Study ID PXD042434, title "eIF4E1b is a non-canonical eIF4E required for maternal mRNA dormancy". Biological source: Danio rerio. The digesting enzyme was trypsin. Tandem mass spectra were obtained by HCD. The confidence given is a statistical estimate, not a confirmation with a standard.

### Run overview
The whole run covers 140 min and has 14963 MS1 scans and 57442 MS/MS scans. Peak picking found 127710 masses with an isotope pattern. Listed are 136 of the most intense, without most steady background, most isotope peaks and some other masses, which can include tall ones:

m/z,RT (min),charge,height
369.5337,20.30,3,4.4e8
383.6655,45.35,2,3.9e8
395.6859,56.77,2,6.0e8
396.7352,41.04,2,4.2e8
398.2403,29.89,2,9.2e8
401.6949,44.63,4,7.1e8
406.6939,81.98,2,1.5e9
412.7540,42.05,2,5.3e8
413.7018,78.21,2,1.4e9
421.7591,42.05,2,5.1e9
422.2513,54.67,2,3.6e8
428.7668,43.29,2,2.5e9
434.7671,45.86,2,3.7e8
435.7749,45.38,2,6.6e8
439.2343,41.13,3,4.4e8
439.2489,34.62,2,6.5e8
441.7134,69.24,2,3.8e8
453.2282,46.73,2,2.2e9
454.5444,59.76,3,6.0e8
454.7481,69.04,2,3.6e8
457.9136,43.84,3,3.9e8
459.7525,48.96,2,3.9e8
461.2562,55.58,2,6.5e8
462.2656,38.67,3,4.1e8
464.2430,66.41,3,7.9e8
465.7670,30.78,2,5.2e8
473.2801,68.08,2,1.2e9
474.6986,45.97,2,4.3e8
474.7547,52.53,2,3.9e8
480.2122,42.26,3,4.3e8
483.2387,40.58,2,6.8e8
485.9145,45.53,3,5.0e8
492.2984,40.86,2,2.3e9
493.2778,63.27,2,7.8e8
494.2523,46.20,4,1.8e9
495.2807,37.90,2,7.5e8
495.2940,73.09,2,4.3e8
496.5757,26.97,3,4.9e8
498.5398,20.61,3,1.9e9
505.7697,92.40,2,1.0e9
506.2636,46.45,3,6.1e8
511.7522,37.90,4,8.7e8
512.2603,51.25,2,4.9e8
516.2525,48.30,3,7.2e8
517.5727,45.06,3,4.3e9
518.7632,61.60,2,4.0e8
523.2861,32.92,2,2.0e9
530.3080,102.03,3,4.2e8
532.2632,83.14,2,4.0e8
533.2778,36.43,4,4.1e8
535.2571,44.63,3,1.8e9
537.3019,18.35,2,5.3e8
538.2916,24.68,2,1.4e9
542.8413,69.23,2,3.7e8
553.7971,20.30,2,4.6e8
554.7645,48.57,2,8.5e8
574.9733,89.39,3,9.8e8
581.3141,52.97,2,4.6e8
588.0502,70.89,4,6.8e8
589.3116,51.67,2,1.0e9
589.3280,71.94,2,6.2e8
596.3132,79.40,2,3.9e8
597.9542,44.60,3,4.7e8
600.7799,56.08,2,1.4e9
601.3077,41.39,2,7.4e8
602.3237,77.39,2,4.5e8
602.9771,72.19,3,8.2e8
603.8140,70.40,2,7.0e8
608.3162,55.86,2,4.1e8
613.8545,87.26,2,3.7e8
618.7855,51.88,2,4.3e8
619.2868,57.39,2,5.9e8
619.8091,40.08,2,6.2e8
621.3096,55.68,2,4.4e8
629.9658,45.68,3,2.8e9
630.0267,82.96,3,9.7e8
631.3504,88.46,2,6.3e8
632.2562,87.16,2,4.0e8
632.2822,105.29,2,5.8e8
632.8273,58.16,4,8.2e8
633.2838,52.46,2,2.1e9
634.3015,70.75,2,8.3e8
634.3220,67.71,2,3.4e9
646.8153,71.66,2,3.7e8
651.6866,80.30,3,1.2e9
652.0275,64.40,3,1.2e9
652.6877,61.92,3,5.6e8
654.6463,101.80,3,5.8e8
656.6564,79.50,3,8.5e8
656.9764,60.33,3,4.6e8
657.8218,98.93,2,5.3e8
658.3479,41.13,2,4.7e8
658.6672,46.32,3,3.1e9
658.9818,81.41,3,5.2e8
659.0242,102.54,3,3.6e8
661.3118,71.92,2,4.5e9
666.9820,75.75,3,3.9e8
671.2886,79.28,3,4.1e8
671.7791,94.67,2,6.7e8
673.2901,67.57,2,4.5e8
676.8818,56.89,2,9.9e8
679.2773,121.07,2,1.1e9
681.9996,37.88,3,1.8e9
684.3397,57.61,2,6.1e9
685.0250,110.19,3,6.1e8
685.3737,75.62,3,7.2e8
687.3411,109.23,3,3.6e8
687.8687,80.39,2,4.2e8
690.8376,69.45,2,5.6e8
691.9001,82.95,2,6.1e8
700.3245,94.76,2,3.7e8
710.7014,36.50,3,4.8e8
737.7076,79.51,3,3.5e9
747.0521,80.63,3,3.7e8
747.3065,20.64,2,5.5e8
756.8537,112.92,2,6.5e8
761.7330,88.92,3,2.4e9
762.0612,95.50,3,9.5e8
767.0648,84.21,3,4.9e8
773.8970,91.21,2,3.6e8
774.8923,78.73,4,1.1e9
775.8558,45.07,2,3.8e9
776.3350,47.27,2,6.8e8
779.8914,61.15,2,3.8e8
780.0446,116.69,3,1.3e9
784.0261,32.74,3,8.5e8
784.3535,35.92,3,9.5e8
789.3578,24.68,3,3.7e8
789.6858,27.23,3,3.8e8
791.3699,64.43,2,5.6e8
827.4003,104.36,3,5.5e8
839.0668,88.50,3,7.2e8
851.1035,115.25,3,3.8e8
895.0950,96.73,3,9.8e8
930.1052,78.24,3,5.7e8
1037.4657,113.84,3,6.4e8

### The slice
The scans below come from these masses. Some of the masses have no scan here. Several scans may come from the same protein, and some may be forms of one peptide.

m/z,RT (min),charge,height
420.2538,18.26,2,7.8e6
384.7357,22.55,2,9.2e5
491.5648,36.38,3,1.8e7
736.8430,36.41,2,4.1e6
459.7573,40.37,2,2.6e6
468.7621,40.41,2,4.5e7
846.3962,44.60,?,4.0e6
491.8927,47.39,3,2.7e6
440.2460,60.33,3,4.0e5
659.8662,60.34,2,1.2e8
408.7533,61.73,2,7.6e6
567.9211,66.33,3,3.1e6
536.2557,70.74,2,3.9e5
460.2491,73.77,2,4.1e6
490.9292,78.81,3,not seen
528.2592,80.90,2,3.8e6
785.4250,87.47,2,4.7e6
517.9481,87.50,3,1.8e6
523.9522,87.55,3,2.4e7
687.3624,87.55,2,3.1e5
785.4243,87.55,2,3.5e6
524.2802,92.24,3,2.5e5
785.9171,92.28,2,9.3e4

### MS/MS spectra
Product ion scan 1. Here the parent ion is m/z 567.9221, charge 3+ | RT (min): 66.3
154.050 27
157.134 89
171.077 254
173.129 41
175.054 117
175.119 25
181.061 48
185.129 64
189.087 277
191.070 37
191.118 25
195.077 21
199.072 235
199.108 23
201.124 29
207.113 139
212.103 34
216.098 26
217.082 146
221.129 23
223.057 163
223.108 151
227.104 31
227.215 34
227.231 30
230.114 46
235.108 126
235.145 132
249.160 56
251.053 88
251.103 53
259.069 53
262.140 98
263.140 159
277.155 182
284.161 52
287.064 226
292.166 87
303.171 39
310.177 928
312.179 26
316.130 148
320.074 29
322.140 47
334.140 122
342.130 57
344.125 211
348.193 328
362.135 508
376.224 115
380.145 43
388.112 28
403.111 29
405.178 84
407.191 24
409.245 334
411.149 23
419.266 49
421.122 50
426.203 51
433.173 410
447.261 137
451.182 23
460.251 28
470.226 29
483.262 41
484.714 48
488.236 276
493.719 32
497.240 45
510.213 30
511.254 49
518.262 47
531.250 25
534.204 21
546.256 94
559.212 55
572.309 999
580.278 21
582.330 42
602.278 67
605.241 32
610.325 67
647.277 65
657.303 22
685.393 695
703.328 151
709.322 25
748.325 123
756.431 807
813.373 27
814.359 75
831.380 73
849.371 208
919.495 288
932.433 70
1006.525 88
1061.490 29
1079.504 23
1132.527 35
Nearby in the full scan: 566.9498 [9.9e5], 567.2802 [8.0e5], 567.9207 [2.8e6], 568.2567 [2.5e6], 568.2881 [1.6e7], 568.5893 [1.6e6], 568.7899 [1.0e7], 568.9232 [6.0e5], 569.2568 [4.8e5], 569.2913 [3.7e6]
Peptide: TC[+45.9877]TSIAFTQTNPEDK
Match confidence: fairly confident
Peaks accounted for: y2 +DK at 262.140 | y4 +PE at 488.236 | y5 +N at 602.278 | y6 +T at 703.328 | y7 +Q at 831.380 | y8 +T at 932.433 | y9 +F at 1079.504 | b2 +TC[+45.9877] at 251.053 | y4-H2O at 470.226 | y7-H2O at 813.373 | y7-NH3 at 814.359 | y7-H2O^2+ at 407.191 | y9-H2O at 1061.490 | y9-H2O^2+ at 531.250 | y10-H2O at 1132.527 | b4-H2O at 421.122 | b5-H2O at 534.204 | b6-H2O at 605.241 | a2 at 223.057
Apparently also in the isolation window: ESYAIYVYK, charge 2, m/z 568.29; its peaks: b2 at 217.082 | y2 at 310.177 | b3 at 380.145 | y3 at 409.245 | b4 at 451.182 | y4 at 572.309 | y5 at 685.393 | y6 at 756.431 | y7 at 919.495 | y8 at 1006.525

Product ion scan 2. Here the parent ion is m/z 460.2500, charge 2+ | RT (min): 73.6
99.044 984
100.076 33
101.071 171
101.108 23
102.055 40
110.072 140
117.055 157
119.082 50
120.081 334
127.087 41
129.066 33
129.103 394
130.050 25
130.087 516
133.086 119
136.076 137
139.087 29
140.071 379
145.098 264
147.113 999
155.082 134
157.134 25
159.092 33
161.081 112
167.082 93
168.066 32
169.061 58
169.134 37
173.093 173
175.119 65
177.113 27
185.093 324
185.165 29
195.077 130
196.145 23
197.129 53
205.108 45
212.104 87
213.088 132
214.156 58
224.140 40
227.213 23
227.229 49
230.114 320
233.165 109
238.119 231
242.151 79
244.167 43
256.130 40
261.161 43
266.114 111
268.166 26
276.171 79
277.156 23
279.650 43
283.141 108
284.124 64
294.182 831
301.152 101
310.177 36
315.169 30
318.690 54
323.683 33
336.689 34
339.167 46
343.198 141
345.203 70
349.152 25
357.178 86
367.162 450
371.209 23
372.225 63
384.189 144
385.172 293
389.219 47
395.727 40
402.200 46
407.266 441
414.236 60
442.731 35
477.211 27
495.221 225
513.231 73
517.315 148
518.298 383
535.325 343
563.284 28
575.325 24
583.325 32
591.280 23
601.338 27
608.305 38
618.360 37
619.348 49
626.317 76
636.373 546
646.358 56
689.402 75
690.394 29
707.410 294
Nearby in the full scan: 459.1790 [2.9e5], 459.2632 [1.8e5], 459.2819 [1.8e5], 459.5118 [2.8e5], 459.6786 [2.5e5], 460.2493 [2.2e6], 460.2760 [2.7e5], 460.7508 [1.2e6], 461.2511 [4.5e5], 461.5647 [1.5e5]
Peptide: [-17.0265]-QTATQLFK
Match confidence: confident
Peaks accounted for: y1 +K at 147.113 | y2 +F at 294.182 | y3 +L at 407.266 | y4 +Q at 535.325 | y4^2+ at 268.166 | y5 +T at 636.373 | y5^2+ at 318.690 | y6 +A at 707.410 | b2 +[-17.0265]-QT at 213.088 | b3 +A at 284.124 | b4 +T at 385.172 | b5 +Q at 513.231 | b6 +L at 626.317 | y1-H2O at 129.103 | y1-NH3 at 130.087 | y2-H2O at 276.171 | y2-NH3 at 277.156 | y4-H2O at 517.315 | y4-NH3 at 518.298 | y5-H2O at 618.360 | y5-NH3 at 619.348 | y5-NH3^2+ at 310.177 | y6-H2O at 689.402 | y6-H2O^2+ at 345.203 | y7-H2O^2+ at 395.727 | b2-H2O at 195.077 | b3-H2O at 266.114 | b4-H2O at 367.162 | b5-H2O at 495.221 | b6-H2O at 608.305 | a2 at 185.093 | a3 at 256.130 | a4 at 357.178 | int TA-CO at 145.098 | int TA-H2O at 155.082 | int TA at 173.093 | int TQ-H2O at 212.104 | int QL-CO at 214.156 | int TQ at 230.114 | int LF-CO at 233.165 | int QL at 242.151 | int LF at 261.161 | int ATQ-H2O at 283.141 | int ATQ at 301.152 | int TQL at 343.198 | int QLF at 389.219 | int TATQ at 402.200 | int ATQL at 414.236 | Imm-Q at 101.071 | Imm-K at 101.108 | Imm-F at 120.081

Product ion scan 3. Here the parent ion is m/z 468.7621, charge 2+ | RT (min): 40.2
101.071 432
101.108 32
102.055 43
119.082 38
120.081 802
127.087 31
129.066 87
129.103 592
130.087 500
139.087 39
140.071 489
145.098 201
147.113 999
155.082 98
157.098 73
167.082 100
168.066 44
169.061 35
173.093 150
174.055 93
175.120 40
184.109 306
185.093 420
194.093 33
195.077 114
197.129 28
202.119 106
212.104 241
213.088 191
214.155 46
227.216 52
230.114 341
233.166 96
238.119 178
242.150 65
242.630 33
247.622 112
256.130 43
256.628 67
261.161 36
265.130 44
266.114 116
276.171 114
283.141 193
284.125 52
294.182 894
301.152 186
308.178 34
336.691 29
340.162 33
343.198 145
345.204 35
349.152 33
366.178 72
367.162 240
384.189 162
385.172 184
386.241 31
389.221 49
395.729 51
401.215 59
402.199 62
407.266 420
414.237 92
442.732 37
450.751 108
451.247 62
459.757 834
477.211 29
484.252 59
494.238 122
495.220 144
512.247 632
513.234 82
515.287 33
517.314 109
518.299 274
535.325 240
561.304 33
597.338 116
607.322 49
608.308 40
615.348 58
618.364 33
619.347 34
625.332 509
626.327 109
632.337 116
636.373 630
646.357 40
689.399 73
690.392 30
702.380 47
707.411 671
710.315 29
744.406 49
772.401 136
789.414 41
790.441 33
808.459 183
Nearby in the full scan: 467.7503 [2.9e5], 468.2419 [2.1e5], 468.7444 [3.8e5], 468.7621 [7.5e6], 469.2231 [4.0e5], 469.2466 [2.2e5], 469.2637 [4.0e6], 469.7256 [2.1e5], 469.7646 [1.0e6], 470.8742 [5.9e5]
Compared with scan 2, the neutral mass is about 17.02 Da heavier. The peaks in common include that scan's y1, y2, y3, y4, y5 and y6. Moved by the same mass: scan 2's b2 to 230.114, b3 to 301.152, b4 to 402.199.
Peptide: QTATQLFK
Match confidence: confident
Peaks accounted for: y1 +K at 147.113 | y2 +F at 294.182 | y3 +L at 407.266 | y4 +Q at 535.325 | y5 +T at 636.373 | y6 +A at 707.411 | y7 +T at 808.459 | b2 +QT at 230.114 | b3 +A at 301.152 | b4 +T at 402.199 | y1-H2O at 129.103 | y1-NH3 at 130.087 | y2-H2O at 276.171 | y4-H2O at 517.314 | y4-NH3 at 518.299 | y5-H2O at 618.364 | y5-NH3 at 619.347 | y6-H2O at 689.399 | y6-H2O^2+ at 345.204 | y7-H2O at 790.441 | y7-H2O^2+ at 395.729 | b2-H2O at 212.104 | b2-NH3 at 213.088 | b3-H2O at 283.141 | b3-NH3 at 284.125 | b4-H2O at 384.189 | b4-NH3 at 385.172 | b5-H2O at 512.247 | b5-NH3 at 513.234 | b6-H2O at 625.332 | b7-H2O at 772.401 | a1 at 101.071 | a2 at 202.119 | prec-H2O^2+ at 459.757 | int TA-CO at 145.098 | int TA-H2O at 155.082 | int TA at 173.093 | int QL-CO at 214.155 | int LF-CO at 233.166 | int QL at 242.150 | int LF at 261.161 | int TQL at 343.198 | int QLF at 389.221 | int ATQL at 414.237 | Imm-K at 101.108 | Imm-F at 120.081

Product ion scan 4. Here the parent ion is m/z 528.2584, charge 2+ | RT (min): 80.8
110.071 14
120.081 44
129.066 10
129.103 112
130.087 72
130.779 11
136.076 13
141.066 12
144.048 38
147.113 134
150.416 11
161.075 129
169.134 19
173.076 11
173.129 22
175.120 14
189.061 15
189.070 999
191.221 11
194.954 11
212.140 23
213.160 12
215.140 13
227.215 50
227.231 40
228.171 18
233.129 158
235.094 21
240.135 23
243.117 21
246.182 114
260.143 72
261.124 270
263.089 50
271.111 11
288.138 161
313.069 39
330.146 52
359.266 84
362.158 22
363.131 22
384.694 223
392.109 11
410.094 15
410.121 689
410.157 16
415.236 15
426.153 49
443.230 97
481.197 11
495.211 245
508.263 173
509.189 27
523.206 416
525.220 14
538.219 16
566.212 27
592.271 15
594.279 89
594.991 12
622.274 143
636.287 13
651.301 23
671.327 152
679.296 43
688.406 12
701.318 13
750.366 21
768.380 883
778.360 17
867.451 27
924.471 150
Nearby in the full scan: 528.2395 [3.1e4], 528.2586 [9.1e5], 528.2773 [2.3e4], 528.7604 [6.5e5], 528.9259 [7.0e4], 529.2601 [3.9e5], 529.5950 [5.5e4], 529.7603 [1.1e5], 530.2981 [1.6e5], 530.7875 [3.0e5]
Peptide: MGVPYC[+45.9877]IVK
Match confidence: fairly confident
Peaks accounted for: y1 +K at 147.113 | y2 +V at 246.182 | y3 +I at 359.266 | y4 +C[+45.9877] at 508.263 | y5 +Y at 671.327 | y6 +P at 768.380 | y6^2+ at 384.694 | y7 +V at 867.451 | y8 +G at 924.471 | b2 +MG at 189.070 | b3 +V at 288.138 | y1-H2O at 129.103 | y1-NH3 at 130.087 | y2-H2O at 228.171 | a2 at 161.075 | a3 at 260.143 | int IV at 213.160 | int PY-CO at 233.129 | int C[+45.9877]I-CO at 235.094 | int PY at 261.124 | int C[+45.9877]I at 263.089 | int YC[+45.9877] at 313.069 | int C[+45.9877]IV at 362.158 | int PYC[+45.9877] at 410.121 | int YC[+45.9877]I at 426.153 | int VPYC[+45.9877] at 509.189 | int PYC[+45.9877]I at 523.206 | int YC[+45.9877]IV at 525.220 | int PYC[+45.9877]IV at 622.274 | Imm-Y at 136.076

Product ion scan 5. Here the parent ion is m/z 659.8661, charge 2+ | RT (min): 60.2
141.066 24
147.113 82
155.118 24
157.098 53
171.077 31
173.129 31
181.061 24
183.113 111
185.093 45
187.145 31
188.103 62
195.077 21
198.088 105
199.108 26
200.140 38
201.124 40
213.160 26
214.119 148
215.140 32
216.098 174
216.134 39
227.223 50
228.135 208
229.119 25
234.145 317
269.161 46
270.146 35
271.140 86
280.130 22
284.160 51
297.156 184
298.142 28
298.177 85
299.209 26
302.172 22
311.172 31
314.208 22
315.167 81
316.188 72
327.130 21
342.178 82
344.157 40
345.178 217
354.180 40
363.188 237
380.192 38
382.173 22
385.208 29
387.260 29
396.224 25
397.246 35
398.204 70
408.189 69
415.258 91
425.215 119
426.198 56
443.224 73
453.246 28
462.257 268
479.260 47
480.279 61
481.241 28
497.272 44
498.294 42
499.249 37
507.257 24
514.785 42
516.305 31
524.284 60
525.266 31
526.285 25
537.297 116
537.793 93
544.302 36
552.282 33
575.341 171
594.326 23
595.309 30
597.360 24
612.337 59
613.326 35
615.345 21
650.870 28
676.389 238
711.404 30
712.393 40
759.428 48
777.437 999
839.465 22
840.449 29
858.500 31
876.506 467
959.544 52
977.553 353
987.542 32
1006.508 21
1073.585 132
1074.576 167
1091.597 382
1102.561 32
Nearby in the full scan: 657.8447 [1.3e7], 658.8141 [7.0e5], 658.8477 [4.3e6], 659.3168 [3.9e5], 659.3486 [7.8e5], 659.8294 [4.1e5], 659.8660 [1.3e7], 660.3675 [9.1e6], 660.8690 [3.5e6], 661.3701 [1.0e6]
Peptide: AGVNTVTTLVESK
Match confidence: confident
Peaks accounted for: y1 +K at 147.113 | y2 +S at 234.145 | y3 +E at 363.188 | y4 +V at 462.257 | y5 +L at 575.341 | y6 +T at 676.389 | y7 +T at 777.437 | y8 +V at 876.506 | y9 +T at 977.553 | y10 +N at 1091.597 | b3 +AGV at 228.135 | b4 +N at 342.178 | b5 +T at 443.224 | y2-H2O at 216.134 | y3-H2O at 345.178 | y7-H2O at 759.428 | y8-H2O at 858.500 | y9-H2O at 959.544 | y9-H2O^2+ at 480.279 | y10-H2O at 1073.585 | y10-NH3 at 1074.576 | y10-H2O^2+ at 537.297 | y10-NH3^2+ at 537.793 | y12-H2O^2+ at 615.345 | b5-H2O at 425.215 | b5-NH3 at 426.198 | b6-H2O at 524.284 | b6-NH3 at 525.266 | b9-H2O at 839.465 | b9-NH3 at 840.449 | a3 at 200.140 | int GV at 157.098 | int TV-CO at 173.129 | int TV-H2O at 183.113 | int TL-CO at 187.145 | int NT-CO at 188.103 | int NT-H2O at 198.088 | int TV at 201.124 | int LV at 213.160 | int VN at 214.119 | int TL at 215.140 | int NT at 216.098 | int VE at 229.119 | int GVN at 271.140 | int TVT-H2O at 284.160 | int VNT-H2O at 297.156 | int TTL-H2O at 298.177 | int TVT at 302.172 | int TLV at 314.208 | int VNT at 315.167 | int TTL at 316.188 | int VTTL at 415.258

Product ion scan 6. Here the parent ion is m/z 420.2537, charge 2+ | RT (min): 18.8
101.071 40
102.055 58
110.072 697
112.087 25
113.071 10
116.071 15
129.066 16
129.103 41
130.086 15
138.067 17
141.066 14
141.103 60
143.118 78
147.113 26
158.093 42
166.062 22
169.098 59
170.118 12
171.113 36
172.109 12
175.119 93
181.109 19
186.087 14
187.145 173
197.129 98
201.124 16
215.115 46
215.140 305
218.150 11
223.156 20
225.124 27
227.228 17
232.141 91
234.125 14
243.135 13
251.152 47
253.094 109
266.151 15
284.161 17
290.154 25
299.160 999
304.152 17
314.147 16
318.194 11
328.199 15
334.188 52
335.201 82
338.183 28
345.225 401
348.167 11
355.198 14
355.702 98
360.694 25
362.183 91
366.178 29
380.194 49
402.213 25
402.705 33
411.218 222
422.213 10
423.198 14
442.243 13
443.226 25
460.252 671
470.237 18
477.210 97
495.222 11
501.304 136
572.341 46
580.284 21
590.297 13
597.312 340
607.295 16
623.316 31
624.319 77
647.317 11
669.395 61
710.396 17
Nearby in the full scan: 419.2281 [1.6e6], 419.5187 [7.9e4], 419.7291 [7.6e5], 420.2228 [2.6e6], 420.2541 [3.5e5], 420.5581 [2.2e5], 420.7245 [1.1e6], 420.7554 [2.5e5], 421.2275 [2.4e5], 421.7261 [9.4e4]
Peptide: VAPAPSVAK
Match confidence: fairly confident
Peaks accounted for: y1 +K at 147.113 | y2 +A at 218.150 | y5 +PSV at 501.304 | y6 +A at 572.341 | y7 +P at 669.395 | y7^2+ at 335.201 | b2 +VA at 171.113 | y1-H2O at 129.103 | y1-NH3 at 130.086 | y2-NH3 at 201.124 | a2 at 143.118
Apparently also in the isolation window: ELHDLGR, charge 2, m/z 420.22; its peaks: y1 at 175.119 | y2 at 232.141 | b2 at 243.135 | y3 at 345.225 | b3 at 380.194 | y4 at 460.252 | b4 at 495.222 | y5 at 597.312 | y6 at 710.396

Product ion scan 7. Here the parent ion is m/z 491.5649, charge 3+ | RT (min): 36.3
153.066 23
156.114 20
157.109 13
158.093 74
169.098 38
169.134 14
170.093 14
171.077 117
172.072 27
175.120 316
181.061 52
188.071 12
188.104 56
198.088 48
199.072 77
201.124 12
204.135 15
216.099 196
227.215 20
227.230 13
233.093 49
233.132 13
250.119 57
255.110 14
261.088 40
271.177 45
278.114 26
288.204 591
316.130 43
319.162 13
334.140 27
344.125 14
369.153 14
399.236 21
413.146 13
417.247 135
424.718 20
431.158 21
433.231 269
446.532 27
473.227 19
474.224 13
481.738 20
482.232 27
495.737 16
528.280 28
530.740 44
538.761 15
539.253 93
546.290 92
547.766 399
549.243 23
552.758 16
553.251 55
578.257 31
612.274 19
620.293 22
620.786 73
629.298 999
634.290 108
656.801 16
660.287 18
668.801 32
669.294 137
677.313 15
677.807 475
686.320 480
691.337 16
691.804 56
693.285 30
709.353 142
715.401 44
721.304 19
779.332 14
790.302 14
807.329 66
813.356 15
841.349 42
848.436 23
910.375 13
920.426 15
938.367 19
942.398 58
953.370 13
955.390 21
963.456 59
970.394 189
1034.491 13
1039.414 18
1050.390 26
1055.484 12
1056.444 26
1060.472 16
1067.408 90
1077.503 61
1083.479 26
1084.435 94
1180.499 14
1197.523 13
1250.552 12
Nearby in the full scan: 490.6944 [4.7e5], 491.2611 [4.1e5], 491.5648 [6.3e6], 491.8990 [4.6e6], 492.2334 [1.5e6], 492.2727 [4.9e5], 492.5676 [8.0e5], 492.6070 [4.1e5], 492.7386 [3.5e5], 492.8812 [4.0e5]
Peptide: TNYNDRYEEIR
Match confidence: confident
Peaks accounted for: y1 +R at 175.120 | y2 +I at 288.204 | y3 +E at 417.247 | y4 +E at 546.290 | y5 +Y at 709.353 | y6^2+ +R at 433.231 | y8^2+ +ND at 547.766 | y9^2+ +Y at 629.298 | y10^2+ +N at 686.320 | b2 +TN at 216.099 | b8 at 1056.444 | y1-H2O at 157.109 | y1-NH3 at 158.093 | y2-NH3 at 271.177 | y3-H2O at 399.236 | y4-H2O at 528.280 | y5-H2O at 691.337 | y6-NH3 at 848.436 | y6-NH3^2+ at 424.718 | y7-NH3 at 963.456 | y7-H2O^2+ at 481.738 | y7-NH3^2+ at 482.232 | y8-NH3 at 1077.503 | y8-H2O^2+ at 538.761 | y8-NH3^2+ at 539.253 | y9-H2O^2+ at 620.293 | y9-NH3^2+ at 620.786 | y10-H2O^2+ at 677.313 | y10-NH3^2+ at 677.807 | b2-H2O at 198.088 | b2-NH3 at 199.072 | b7-NH3 at 910.375 | b8-NH3 at 1039.414 | a2 at 188.104 | int NY-CO at 250.119 | int NY at 278.114 | int YNDR at 549.243 | int RYEE at 578.257

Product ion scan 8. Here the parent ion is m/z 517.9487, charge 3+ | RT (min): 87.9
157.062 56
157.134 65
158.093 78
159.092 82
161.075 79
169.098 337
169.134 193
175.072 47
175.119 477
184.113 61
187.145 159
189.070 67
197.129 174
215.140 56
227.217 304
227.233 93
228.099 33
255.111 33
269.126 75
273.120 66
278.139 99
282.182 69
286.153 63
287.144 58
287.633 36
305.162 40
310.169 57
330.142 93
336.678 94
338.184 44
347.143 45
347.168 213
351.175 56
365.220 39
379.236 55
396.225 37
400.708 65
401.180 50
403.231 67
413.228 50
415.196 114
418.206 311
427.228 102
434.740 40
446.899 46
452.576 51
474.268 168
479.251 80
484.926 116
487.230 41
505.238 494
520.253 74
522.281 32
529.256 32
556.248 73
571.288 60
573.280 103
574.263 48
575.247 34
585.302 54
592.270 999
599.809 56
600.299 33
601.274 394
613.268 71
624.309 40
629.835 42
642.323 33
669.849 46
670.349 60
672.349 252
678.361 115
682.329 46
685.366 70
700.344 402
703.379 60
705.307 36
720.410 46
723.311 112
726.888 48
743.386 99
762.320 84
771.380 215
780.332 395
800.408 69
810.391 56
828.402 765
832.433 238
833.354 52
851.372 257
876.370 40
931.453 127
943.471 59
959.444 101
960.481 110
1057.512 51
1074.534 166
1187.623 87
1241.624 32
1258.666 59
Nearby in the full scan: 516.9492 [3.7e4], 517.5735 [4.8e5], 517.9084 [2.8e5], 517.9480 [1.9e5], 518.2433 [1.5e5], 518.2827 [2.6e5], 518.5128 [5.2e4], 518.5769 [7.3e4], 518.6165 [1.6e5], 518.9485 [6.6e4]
Peptide: VPPAINQFT[-18.0106]QALDR
Match confidence: fairly confident
Peaks accounted for: y1 +R at 175.119 | y3 +LD at 403.231 | y4 +A at 474.268 | y6 +T[-18.0106]Q at 685.366 | y7 +F at 832.433 | y8 +Q at 960.481 | y9 +N at 1074.534 | y10 +I at 1187.623 | y11 +A at 1258.666 | y11^2+ at 629.835 | y12^2+ +P at 678.361 | y12^3+ at 452.576 | y13^2+ +P at 726.888 | y13^3+ at 484.926 | b2 +VP at 197.129 | b4 +PA at 365.220 | b7 +INQ at 720.410 | y1-NH3 at 158.093 | y2-NH3 at 273.120 | y5-NH3 at 585.302 | y8-NH3 at 943.471 | y9-NH3 at 1057.512 | y9-NH3^2+ at 529.256 | y11-NH3 at 1241.624 | y12-NH3^2+ at 669.849 | b7-NH3 at 703.379 | a2 at 169.134 | int PAI at 282.182 | int PPAI at 379.236 | int PAIN at 396.225 | int QFT[-18.0106]Q at 487.230 | y12-NH3^2+ isotope at 670.349

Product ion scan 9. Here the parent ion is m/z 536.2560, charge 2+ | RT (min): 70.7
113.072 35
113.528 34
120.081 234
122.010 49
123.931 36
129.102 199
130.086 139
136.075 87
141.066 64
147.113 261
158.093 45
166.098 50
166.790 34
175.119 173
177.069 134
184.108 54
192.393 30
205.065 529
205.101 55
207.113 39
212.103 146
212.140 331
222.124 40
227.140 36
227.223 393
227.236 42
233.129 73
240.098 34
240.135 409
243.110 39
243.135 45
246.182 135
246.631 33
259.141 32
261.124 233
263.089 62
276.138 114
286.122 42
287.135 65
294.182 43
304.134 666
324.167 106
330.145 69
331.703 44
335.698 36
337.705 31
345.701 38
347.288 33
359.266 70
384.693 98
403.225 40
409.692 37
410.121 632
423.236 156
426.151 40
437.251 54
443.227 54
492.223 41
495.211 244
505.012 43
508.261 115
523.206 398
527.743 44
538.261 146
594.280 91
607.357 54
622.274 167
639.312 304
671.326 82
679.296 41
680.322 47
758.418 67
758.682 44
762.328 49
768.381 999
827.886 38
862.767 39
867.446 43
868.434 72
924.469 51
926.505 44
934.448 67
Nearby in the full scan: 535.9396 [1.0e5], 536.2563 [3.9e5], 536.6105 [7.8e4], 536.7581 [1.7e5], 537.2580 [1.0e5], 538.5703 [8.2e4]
Relative to scan 4, this peptide measures about 16.00 Da heavier. Recurring here: scan 4's y2, y3, y4, y5, y6, y6^2+, y7 and y8. Shifted by that mass: that scan's b2 to 205.065, b3 to 304.134.
Peptide: M[+15.9949]GVPYC[+45.9877]IVK
Match confidence: fairly confident
Peaks accounted for: y1 +K at 147.113 | y2 +V at 246.182 | y3 +I at 359.266 | y4 +C[+45.9877] at 508.261 | y5 +Y at 671.326 | y6 +P at 768.381 | y6^2+ at 384.693 | y7 +V at 867.446 | y8 +G at 924.469 | b2 +M[+15.9949]G at 205.065 | b3 +V at 304.134 | y1-H2O at 129.102 | y1-NH3 at 130.086 | b2-CH4SO at 141.066 | b3-CH4SO at 240.135 | b3-H2O at 286.122 | b7-CH4SO at 762.328 | a2 at 177.069 | a3 at 276.138 | prec-NH3^2+ at 527.743 | int PYC[+45.9877] at 410.121 | int YC[+45.9877]I at 426.151 | int PYC[+45.9877]I at 523.206 | int PYC[+45.9877]IV at 622.274 | Imm-Y at 136.075

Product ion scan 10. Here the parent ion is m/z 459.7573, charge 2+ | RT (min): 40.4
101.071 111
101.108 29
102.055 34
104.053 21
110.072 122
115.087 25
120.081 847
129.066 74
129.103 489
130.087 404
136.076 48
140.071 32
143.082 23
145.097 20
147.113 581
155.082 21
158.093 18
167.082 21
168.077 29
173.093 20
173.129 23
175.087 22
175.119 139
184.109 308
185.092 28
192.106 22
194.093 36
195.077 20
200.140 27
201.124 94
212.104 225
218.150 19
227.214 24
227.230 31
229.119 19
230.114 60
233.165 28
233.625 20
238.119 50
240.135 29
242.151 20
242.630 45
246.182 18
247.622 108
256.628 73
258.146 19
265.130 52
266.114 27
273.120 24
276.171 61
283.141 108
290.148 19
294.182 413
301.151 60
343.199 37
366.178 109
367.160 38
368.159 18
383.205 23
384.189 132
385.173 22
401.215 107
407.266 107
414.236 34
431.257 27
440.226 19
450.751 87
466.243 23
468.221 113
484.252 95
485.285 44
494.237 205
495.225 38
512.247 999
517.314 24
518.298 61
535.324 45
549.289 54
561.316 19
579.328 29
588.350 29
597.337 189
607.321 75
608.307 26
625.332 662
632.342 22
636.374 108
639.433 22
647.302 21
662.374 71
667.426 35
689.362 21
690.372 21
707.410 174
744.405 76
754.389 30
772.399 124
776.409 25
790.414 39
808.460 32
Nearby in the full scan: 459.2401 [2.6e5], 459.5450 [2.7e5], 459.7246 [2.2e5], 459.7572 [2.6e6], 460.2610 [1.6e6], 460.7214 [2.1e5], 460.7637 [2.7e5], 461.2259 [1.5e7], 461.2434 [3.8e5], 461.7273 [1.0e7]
Against scan 3, this peptide measures about 18.01 Da lighter. Shared peaks include scan 3's y1, y2, y3, y4, y5 and y6. Moved by the same mass: scan 3's b2 to 212.104, b3 to 283.141, b4 to 384.189.
Peptide: QT[-18.0106]ATQLFK
Match confidence: fairly confident
Peaks accounted for: y1 +K at 147.113 | y2 +F at 294.182 | y3 +L at 407.266 | y4 +Q at 535.324 | y5 +T at 636.374 | y6 +A at 707.410 | b2 +QT[-18.0106] at 212.104 | b3 +A at 283.141 | b4 +T at 384.189 | b5 +Q at 512.247 | b6 +L at 625.332 | b7 +F at 772.399 | y1-H2O at 129.103 | y1-NH3 at 130.087 | y2-H2O at 276.171 | y4-H2O at 517.314 | y4-NH3 at 518.298 | b2-H2O at 194.093 | b2-NH3 at 195.077 | b3-H2O at 265.130 | b3-NH3 at 266.114 | b4-H2O at 366.178 | b4-NH3 at 367.160 | b5-H2O at 494.237 | b5-NH3 at 495.225 | b6-H2O at 607.321 | b6-NH3 at 608.307 | b7-H2O at 754.389 | a1 at 101.071 | a2 at 184.109 | a5 at 484.252 | a6 at 597.337 | a7 at 744.405 | prec-H2O^2+ at 450.751 | int AT-CO at 145.097 | int T[-18.0106]A at 155.082 | int AT at 173.093 | int TQ at 230.114 | int QL at 242.151 | int ATQ at 301.151 | int TQL at 343.199 | int ATQL at 414.236 | Imm-K at 101.108 | Imm-F at 120.081

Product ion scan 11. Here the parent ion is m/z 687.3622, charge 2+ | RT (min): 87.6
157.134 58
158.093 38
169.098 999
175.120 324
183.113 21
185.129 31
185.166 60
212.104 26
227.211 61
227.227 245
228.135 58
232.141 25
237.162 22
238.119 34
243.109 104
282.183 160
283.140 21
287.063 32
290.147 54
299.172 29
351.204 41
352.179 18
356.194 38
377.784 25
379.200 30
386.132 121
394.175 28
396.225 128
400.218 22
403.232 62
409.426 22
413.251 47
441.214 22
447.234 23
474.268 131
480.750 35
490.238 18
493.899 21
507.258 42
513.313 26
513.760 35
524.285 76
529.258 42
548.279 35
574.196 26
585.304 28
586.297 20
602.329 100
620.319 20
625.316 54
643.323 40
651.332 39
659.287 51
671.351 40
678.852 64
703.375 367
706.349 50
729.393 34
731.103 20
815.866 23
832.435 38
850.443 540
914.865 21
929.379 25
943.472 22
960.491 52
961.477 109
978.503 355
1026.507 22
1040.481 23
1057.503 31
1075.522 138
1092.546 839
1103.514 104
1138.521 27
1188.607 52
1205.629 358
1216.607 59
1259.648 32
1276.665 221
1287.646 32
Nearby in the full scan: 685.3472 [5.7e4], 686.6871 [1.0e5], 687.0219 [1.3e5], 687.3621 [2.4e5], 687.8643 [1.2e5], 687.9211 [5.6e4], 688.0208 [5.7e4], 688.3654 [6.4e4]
Compared with scan 8, the neutral mass is about 178.11 Da lighter. The peaks in common include that scan's y1, y3 and y4.
Peptide: PAINQFTQALDR
Match confidence: confident
Peaks accounted for: y1 +R at 175.120 | y2 +D at 290.147 | y3 +L at 403.232 | y4 +A at 474.268 | y5 +Q at 602.329 | y6 +T at 703.375 | y7 +F at 850.443 | y8 +Q at 978.503 | y9 +N at 1092.546 | y10 +I at 1205.629 | y11 +A at 1276.665 | b2 +PA at 169.098 | b3 +I at 282.183 | b4 +N at 396.225 | b5 +Q at 524.285 | b6 +F at 671.351 | y1-NH3 at 158.093 | y5-NH3 at 585.304 | y7-H2O at 832.435 | y8-H2O at 960.491 | y8-NH3 at 961.477 | y8-H2O^2+ at 480.750 | y9-NH3 at 1075.522 | y10-NH3 at 1188.607 | y11-NH3 at 1259.648 | b4-NH3 at 379.200 | b5-NH3 at 507.258 | prec-NH3^2+ at 678.852 | int AI-CO at 157.134 | int AI at 185.129 | int IN at 228.135 | int NQ at 243.109 | int AIN at 299.172 | int INQ at 356.194

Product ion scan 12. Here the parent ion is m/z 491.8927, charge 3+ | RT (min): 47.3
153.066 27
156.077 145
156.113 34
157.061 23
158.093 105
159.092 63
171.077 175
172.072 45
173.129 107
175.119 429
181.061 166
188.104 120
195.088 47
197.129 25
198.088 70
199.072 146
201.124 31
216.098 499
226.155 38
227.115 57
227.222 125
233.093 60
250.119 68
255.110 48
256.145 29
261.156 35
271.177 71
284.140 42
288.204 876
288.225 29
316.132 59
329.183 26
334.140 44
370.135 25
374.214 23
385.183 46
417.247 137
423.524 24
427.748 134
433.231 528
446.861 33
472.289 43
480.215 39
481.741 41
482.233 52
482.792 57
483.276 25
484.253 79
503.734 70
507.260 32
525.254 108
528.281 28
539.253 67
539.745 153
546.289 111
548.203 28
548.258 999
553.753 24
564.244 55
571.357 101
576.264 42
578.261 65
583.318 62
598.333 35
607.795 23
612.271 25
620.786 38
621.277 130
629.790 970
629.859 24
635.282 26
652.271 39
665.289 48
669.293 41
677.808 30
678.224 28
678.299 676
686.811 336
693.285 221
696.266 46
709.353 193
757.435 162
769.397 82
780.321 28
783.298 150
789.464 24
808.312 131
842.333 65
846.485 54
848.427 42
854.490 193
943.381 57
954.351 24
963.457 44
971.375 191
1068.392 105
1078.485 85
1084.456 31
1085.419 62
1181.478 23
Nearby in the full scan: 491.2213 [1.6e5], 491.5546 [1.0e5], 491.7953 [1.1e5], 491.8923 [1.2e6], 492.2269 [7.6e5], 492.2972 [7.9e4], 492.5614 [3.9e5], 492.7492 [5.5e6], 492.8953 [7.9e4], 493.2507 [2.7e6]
Compared with scan 7, the neutral mass is about 0.98 Da heavier. Recurring here: that scan's b2, y1, y2, y3, y4, y5 and y6^2+. Shifted by that mass, divided by the ion's charge: scan 7's y8^2+ to 548.258, y9^2+ to 629.790, y10^2+ to 686.811.
Peptide: TNYN[+0.9840]DRYEEIR
Match confidence: fairly confident
Peaks accounted for: y1 +R at 175.119 | y2 +I at 288.204 | y3 +E at 417.247 | y4 +E at 546.289 | y5 +Y at 709.353 | y6^2+ +R at 433.231 | y8^2+ +N[+0.9840]D at 548.258 | y9^2+ +Y at 629.790 | y10^2+ +N at 686.811 | b2 +TN at 216.098 | y1-NH3 at 158.093 | y2-NH3 at 271.177 | y4-H2O at 528.281 | y6-NH3 at 848.427 | y7-NH3 at 963.457 | y7-H2O^2+ at 481.741 | y7-NH3^2+ at 482.233 | y8-NH3 at 1078.485 | y8-H2O^2+ at 539.253 | y8-NH3^2+ at 539.745 | y9-H2O^2+ at 620.786 | y9-NH3^2+ at 621.277 | y10-H2O^2+ at 677.808 | y10-NH3^2+ at 678.299 | b2-H2O at 198.088 | b2-NH3 at 199.072 | a2 at 188.104 | int DRYE at 564.244 | int RYEE at 578.261

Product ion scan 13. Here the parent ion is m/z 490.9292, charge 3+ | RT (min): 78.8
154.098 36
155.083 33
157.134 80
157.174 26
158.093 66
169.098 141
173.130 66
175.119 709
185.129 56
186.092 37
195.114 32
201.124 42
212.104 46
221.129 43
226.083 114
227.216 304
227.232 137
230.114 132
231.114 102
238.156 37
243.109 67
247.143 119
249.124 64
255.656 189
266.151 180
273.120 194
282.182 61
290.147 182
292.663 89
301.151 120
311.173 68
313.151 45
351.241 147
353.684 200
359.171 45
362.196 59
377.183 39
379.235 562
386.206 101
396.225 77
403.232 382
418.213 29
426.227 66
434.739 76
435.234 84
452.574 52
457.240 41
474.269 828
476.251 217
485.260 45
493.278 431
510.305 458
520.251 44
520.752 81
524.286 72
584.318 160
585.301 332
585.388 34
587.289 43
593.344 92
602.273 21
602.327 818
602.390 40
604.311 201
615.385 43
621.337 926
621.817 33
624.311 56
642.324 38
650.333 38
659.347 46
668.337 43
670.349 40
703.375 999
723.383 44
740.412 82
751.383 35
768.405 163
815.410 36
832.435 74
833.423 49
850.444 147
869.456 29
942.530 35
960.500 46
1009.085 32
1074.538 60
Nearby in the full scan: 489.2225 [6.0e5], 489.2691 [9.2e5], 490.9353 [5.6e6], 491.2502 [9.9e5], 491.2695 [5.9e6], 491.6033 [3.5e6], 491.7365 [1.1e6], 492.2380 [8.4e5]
Relative to scan 11, this peptide measures about 97.06 Da heavier. The peaks in common include scan 11's y1, y2, y3, y4, y5, y6 and y7. Moved by the same mass: scan 11's b2 to 266.151 (b3 here), b3 to 379.235 (b4 here), b4 to 493.278 (b5 here), b5 to 621.337 (b6 here), b6 to 768.405 (b7 here).
Peptide: PPAINQFTQALDR
Match confidence: confident
Peaks accounted for: y1 +R at 175.119 | y2 +D at 290.147 | y3 +L at 403.232 | y4 +A at 474.269 | y5 +Q at 602.327 | y6 +T at 703.375 | y7 +F at 850.444 | y11^3+ at 426.227 | b2 +PP at 195.114 | b3 +A at 266.151 | b4 +I at 379.235 | b5 +N at 493.278 | b6 +Q at 621.337 | b7 +F at 768.405 | b8 +T at 869.456 | y1-NH3 at 158.093 | y2-NH3 at 273.120 | y3-NH3 at 386.206 | y4-NH3 at 457.240 | y5-H2O at 584.318 | y5-NH3 at 585.301 | y5-H2O^2+ at 292.663 | y7-H2O at 832.435 | y7-NH3 at 833.423 | y8-H2O at 960.500 | y9-H2O at 1074.538 | b5-NH3 at 476.251 | b6-NH3 at 604.311 | b7-NH3 at 751.383 | a3 at 238.156 | a4 at 351.241 | a6 at 593.344 | a7 at 740.412 | int AI-CO at 157.134 | int PA at 169.098 | int AI at 185.129 | int TQ-H2O at 212.104 | int FT-CO at 221.129 | int TQ at 230.114 | int FT-H2O at 231.114 | int NQ at 243.109 | int FT at 249.124 | int PAI at 282.182 | int TQA at 301.151 | int QFT-H2O at 359.171 | int QFT at 377.183 | int PAIN at 396.225 | int PAINQ at 524.286

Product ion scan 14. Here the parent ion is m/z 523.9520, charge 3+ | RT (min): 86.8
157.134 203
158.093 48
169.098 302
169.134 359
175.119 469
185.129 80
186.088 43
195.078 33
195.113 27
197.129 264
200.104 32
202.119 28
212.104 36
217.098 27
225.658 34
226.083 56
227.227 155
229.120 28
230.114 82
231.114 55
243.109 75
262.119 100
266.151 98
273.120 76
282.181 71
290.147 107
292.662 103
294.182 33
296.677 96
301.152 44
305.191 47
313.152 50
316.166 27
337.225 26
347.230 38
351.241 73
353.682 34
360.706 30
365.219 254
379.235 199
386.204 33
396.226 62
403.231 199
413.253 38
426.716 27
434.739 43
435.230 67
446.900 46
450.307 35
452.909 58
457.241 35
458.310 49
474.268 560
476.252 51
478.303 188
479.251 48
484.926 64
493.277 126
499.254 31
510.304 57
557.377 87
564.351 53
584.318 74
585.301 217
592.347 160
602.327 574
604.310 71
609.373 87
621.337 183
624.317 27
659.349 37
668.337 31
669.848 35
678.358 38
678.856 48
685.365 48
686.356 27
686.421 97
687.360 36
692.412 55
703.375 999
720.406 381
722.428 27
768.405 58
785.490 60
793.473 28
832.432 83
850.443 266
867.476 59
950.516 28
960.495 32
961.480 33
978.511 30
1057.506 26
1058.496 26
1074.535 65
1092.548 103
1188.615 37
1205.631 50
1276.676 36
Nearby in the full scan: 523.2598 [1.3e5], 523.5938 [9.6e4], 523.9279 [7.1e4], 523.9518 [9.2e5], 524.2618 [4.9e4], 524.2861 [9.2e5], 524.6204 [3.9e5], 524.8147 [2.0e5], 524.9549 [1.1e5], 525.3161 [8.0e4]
Against scan 8, this peptide measures about 18.01 Da heavier. Shared peaks include that scan's b2, b4, b7, y1, y3 and y4. Shifted by that mass: scan 8's y6 to 703.375, y7 to 850.443, y8 to 978.511, y9 to 1092.548, y10 to 1205.631.
Peptide: VPPAINQFTQALDR
Match confidence: confident
Peaks accounted for: y1 +R at 175.119 | y2 +D at 290.147 | y3 +L at 403.231 | y3^2+ at 202.119 | y4 +A at 474.268 | y5 +Q at 602.327 | y6 +T at 703.375 | y7 +F at 850.443 | y8 +Q at 978.511 | y9 +N at 1092.548 | y10 +I at 1205.631 | y11 +A at 1276.676 | y12^2+ +P at 687.360 | b2 +VP at 197.129 | b3 +P at 294.182 | b4 +A at 365.219 | b5 +I at 478.303 | b6 +N at 592.347 | b7 +Q at 720.406 | b8 +F at 867.476 | y1-NH3 at 158.093 | y2-NH3 at 273.120 | y3-NH3 at 386.204 | y4-NH3 at 457.241 | y5-H2O at 584.318 | y5-NH3 at 585.301 | y5-H2O^2+ at 292.662 | y6-H2O at 685.365 | y7-H2O at 832.432 | y8-H2O at 960.495 | y8-NH3 at 961.480 | y9-H2O at 1074.535 | y12-H2O^2+ at 678.358 | y12-NH3^2+ at 678.856 | b9-H2O at 950.516 | a2 at 169.134 | a4 at 337.225 | a5 at 450.307 | a6 at 564.351 | a7 at 692.412 | int AI-CO at 157.134 | int PA at 169.098 | int AI at 185.129 | int PP at 195.113 | int QA at 200.104 | int TQ-H2O at 212.104 | int LD at 229.120 | int TQ at 230.114 | int NQ at 243.109 | int PPA at 266.151 | int PAI at 282.181 | int TQA at 301.152 | int PPAI at 379.235 | int PAIN at 396.226 | int PPAIN at 493.277 | int PPAINQ at 621.337

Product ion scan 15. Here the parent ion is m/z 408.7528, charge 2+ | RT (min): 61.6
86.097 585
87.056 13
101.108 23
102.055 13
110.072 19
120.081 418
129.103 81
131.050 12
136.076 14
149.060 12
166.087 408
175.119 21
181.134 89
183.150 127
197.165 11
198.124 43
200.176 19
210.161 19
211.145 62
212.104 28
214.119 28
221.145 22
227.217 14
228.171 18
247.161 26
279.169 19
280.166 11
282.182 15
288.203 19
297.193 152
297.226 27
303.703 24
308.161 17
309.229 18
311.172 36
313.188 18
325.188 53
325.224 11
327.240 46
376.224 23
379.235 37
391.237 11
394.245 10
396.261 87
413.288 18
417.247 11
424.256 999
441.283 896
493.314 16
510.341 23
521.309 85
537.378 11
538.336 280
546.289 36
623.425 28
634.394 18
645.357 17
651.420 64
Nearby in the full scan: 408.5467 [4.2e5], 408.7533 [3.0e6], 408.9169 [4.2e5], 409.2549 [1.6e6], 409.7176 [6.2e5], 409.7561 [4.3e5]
Peptide: KVVNPLF
Match confidence: fairly confident
Peaks accounted for: y1 +F at 166.087 | y2 +L at 279.169 | y3 +P at 376.224 | b2 +KV at 228.171 | b3 +V at 327.240 | b4 +N at 441.283 | b4^2+ at 221.145 | b5 +P at 538.336 | b6 +L at 651.420 | b2-H2O at 210.161 | b2-NH3 at 211.145 | b3-H2O at 309.229 | b4-NH3 at 424.256 | b5-NH3 at 521.309 | b6-NH3 at 634.394 | a1 at 101.108 | a2 at 200.176 | a4 at 413.288 | a5 at 510.341 | a6 at 623.425 | int NP at 212.104 | int VN at 214.119 | int VNP at 311.172 | int VVN at 313.188 | int NPL at 325.188 | Imm-L/I at 86.097 | Imm-N at 87.056 | Imm-F at 120.081

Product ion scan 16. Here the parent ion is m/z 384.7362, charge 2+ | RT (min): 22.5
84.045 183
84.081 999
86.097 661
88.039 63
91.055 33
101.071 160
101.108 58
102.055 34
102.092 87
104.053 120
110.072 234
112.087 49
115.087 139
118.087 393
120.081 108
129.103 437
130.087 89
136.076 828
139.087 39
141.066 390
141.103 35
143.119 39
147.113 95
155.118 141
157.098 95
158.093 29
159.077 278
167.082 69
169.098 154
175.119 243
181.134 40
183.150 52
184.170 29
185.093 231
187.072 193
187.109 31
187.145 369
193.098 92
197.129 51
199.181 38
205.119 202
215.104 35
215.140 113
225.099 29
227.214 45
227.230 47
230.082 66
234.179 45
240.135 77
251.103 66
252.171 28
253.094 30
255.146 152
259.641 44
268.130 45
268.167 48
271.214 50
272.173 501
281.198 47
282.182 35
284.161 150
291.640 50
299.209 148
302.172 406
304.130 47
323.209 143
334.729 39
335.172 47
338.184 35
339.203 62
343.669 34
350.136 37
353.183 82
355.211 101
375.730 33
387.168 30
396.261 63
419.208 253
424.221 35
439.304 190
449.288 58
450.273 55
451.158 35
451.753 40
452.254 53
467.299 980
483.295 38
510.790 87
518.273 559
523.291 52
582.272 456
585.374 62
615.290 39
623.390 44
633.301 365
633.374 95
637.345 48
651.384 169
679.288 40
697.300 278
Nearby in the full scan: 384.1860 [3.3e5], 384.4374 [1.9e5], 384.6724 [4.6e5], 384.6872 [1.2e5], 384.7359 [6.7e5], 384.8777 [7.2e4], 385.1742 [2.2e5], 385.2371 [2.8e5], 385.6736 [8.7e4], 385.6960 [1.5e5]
Peptide: KVAPAPSV
Match confidence: confident
Peaks accounted for: y1 +V at 118.087 | y2 +S at 205.119 | y3 +P at 302.172 | b3 +KVA at 299.209 | b4 +P at 396.261 | b5 +A at 467.299 | b7 +PS at 651.384 | y2-H2O at 187.109 | y3-H2O at 284.161 | y5-H2O at 452.254 | y6-H2O at 523.291 | b3-H2O at 281.198 | b3-NH3 at 282.182 | b5-H2O at 449.288 | b5-NH3 at 450.273 | b7-H2O at 633.374 | a1 at 101.108 | a3 at 271.214 | a5 at 439.304 | a7 at 623.390 | prec-H2O^2+ at 375.730 | int APA at 240.135 | int VAP at 268.167 | int VAPA at 339.203 | int PAPS at 353.183 | Imm-K-NH3 at 84.081

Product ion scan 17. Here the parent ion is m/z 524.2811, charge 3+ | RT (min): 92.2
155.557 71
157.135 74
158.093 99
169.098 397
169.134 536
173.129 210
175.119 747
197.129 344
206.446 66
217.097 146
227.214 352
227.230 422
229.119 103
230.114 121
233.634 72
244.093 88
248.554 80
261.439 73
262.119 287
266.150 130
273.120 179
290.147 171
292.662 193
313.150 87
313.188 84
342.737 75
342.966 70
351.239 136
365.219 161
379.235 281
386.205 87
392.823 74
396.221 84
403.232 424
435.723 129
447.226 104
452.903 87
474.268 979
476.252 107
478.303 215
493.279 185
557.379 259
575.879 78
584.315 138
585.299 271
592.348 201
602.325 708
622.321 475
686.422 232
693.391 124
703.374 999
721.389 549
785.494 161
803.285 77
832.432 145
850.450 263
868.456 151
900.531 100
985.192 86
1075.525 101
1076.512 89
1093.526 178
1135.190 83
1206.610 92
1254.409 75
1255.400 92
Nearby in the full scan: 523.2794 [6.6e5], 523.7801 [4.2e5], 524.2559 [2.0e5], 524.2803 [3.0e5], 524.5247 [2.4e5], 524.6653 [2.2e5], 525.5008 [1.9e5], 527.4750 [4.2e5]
Relative to scan 14, this peptide measures about 0.99 Da heavier. The peaks in common include scan 14's b6, y1, y2, y3, y4, y5, y6 and y7. Shifted by that mass: that scan's b7 to 721.389, b8 to 868.456, y9 to 1093.526, y10 to 1206.610.
Peptide: VPPAINQ[+0.9840]FTQALDR
Match confidence: fairly confident
Could also be: VPPAIN[+0.9840]QFTQALDR (doubtful)
The peaks do not settle the modification site.
Fragments explained for the first candidate: y1 +R at 175.119 | y2 +D at 290.147 | y3 +L at 403.232 | y4 +A at 474.268 | y5 +Q at 602.325 | y6 +T at 703.374 | y7 +F at 850.450 | y9 +NQ[+0.9840] at 1093.526 | y10 +I at 1206.610 | b2 +VP at 197.129 | b4 +PA at 365.219 | b5 +I at 478.303 | b6 +N at 592.348 | b7 +Q[+0.9840] at 721.389 | b8 +F at 868.456 | y1-NH3 at 158.093 | y2-NH3 at 273.120 | y3-NH3 at 386.205 | y5-H2O at 584.315 | y5-NH3 at 585.299 | y5-H2O^2+ at 292.662 | y7-H2O at 832.432 | y9-H2O at 1075.525 | y9-NH3 at 1076.512 | a2 at 169.134 | a7 at 693.391 | int PA at 169.098 | int LD at 229.119 | int TQ at 230.114 | int NQ[+0.9840] at 244.093 | int PPA at 266.150 | int QAL at 313.188 | int PPAI at 379.235 | int PPAIN at 493.279 | int PPAINQ[+0.9840] at 622.321

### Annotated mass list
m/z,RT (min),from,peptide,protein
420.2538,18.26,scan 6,VAPAPSVAK,rpl7a
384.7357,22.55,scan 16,KVAPAPSV,rpl7a
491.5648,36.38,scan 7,TNYNDRYEEIR,rpl7a
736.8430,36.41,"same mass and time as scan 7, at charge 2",TNYNDRYEEIR,rpl7a
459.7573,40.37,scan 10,QT[-18.0106]ATQLFK,rpl7a
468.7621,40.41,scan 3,QTATQLFK,rpl7a
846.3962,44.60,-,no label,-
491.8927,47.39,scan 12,TNYN[+0.9840]DRYEEIR,rpl7a
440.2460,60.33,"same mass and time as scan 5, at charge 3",AGVNTVTTLVESK,rpl7a
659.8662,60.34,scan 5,AGVNTVTTLVESK,rpl7a
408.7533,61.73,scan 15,KVVNPLF,rpl7a
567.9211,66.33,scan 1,TC[+45.9877]TSIAFTQTNPEDK,rpl7a
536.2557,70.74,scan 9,M[+15.9949]GVPYC[+45.9877]IVK,rpl7a
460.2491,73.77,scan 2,[-17.0265]-QTATQLFK,rpl7a
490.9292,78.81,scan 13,PPAINQFTQALDR,rpl7a
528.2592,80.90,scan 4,MGVPYC[+45.9877]IVK,rpl7a
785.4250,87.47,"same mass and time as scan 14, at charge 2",VPPAINQFTQALDR,rpl7a
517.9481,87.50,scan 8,VPPAINQFT[-18.0106]QALDR,rpl7a
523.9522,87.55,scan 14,VPPAINQFTQALDR,rpl7a
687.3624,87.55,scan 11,PAINQFTQALDR,rpl7a
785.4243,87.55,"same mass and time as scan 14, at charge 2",VPPAINQFTQALDR,rpl7a
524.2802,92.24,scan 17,VPPAINQ[+0.9840]FTQALDR (site uncertain),rpl7a
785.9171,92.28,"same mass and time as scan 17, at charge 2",VPPAINQ[+0.9840]FTQALDR (site uncertain),rpl7a

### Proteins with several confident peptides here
- Scans 1, 2, 3, 4, 5, 6, 7, 8, 9, 10, 11, 12, 13, 14, 15, 16 and 17: 11 peptides of 60S ribosomal protein L7a (rpl7a, Q6PBZ1). These scans cover residues 11-20, 26-32, 76-97, 138-150, 177-185, 198-212 and 224-234 of its 266 residues.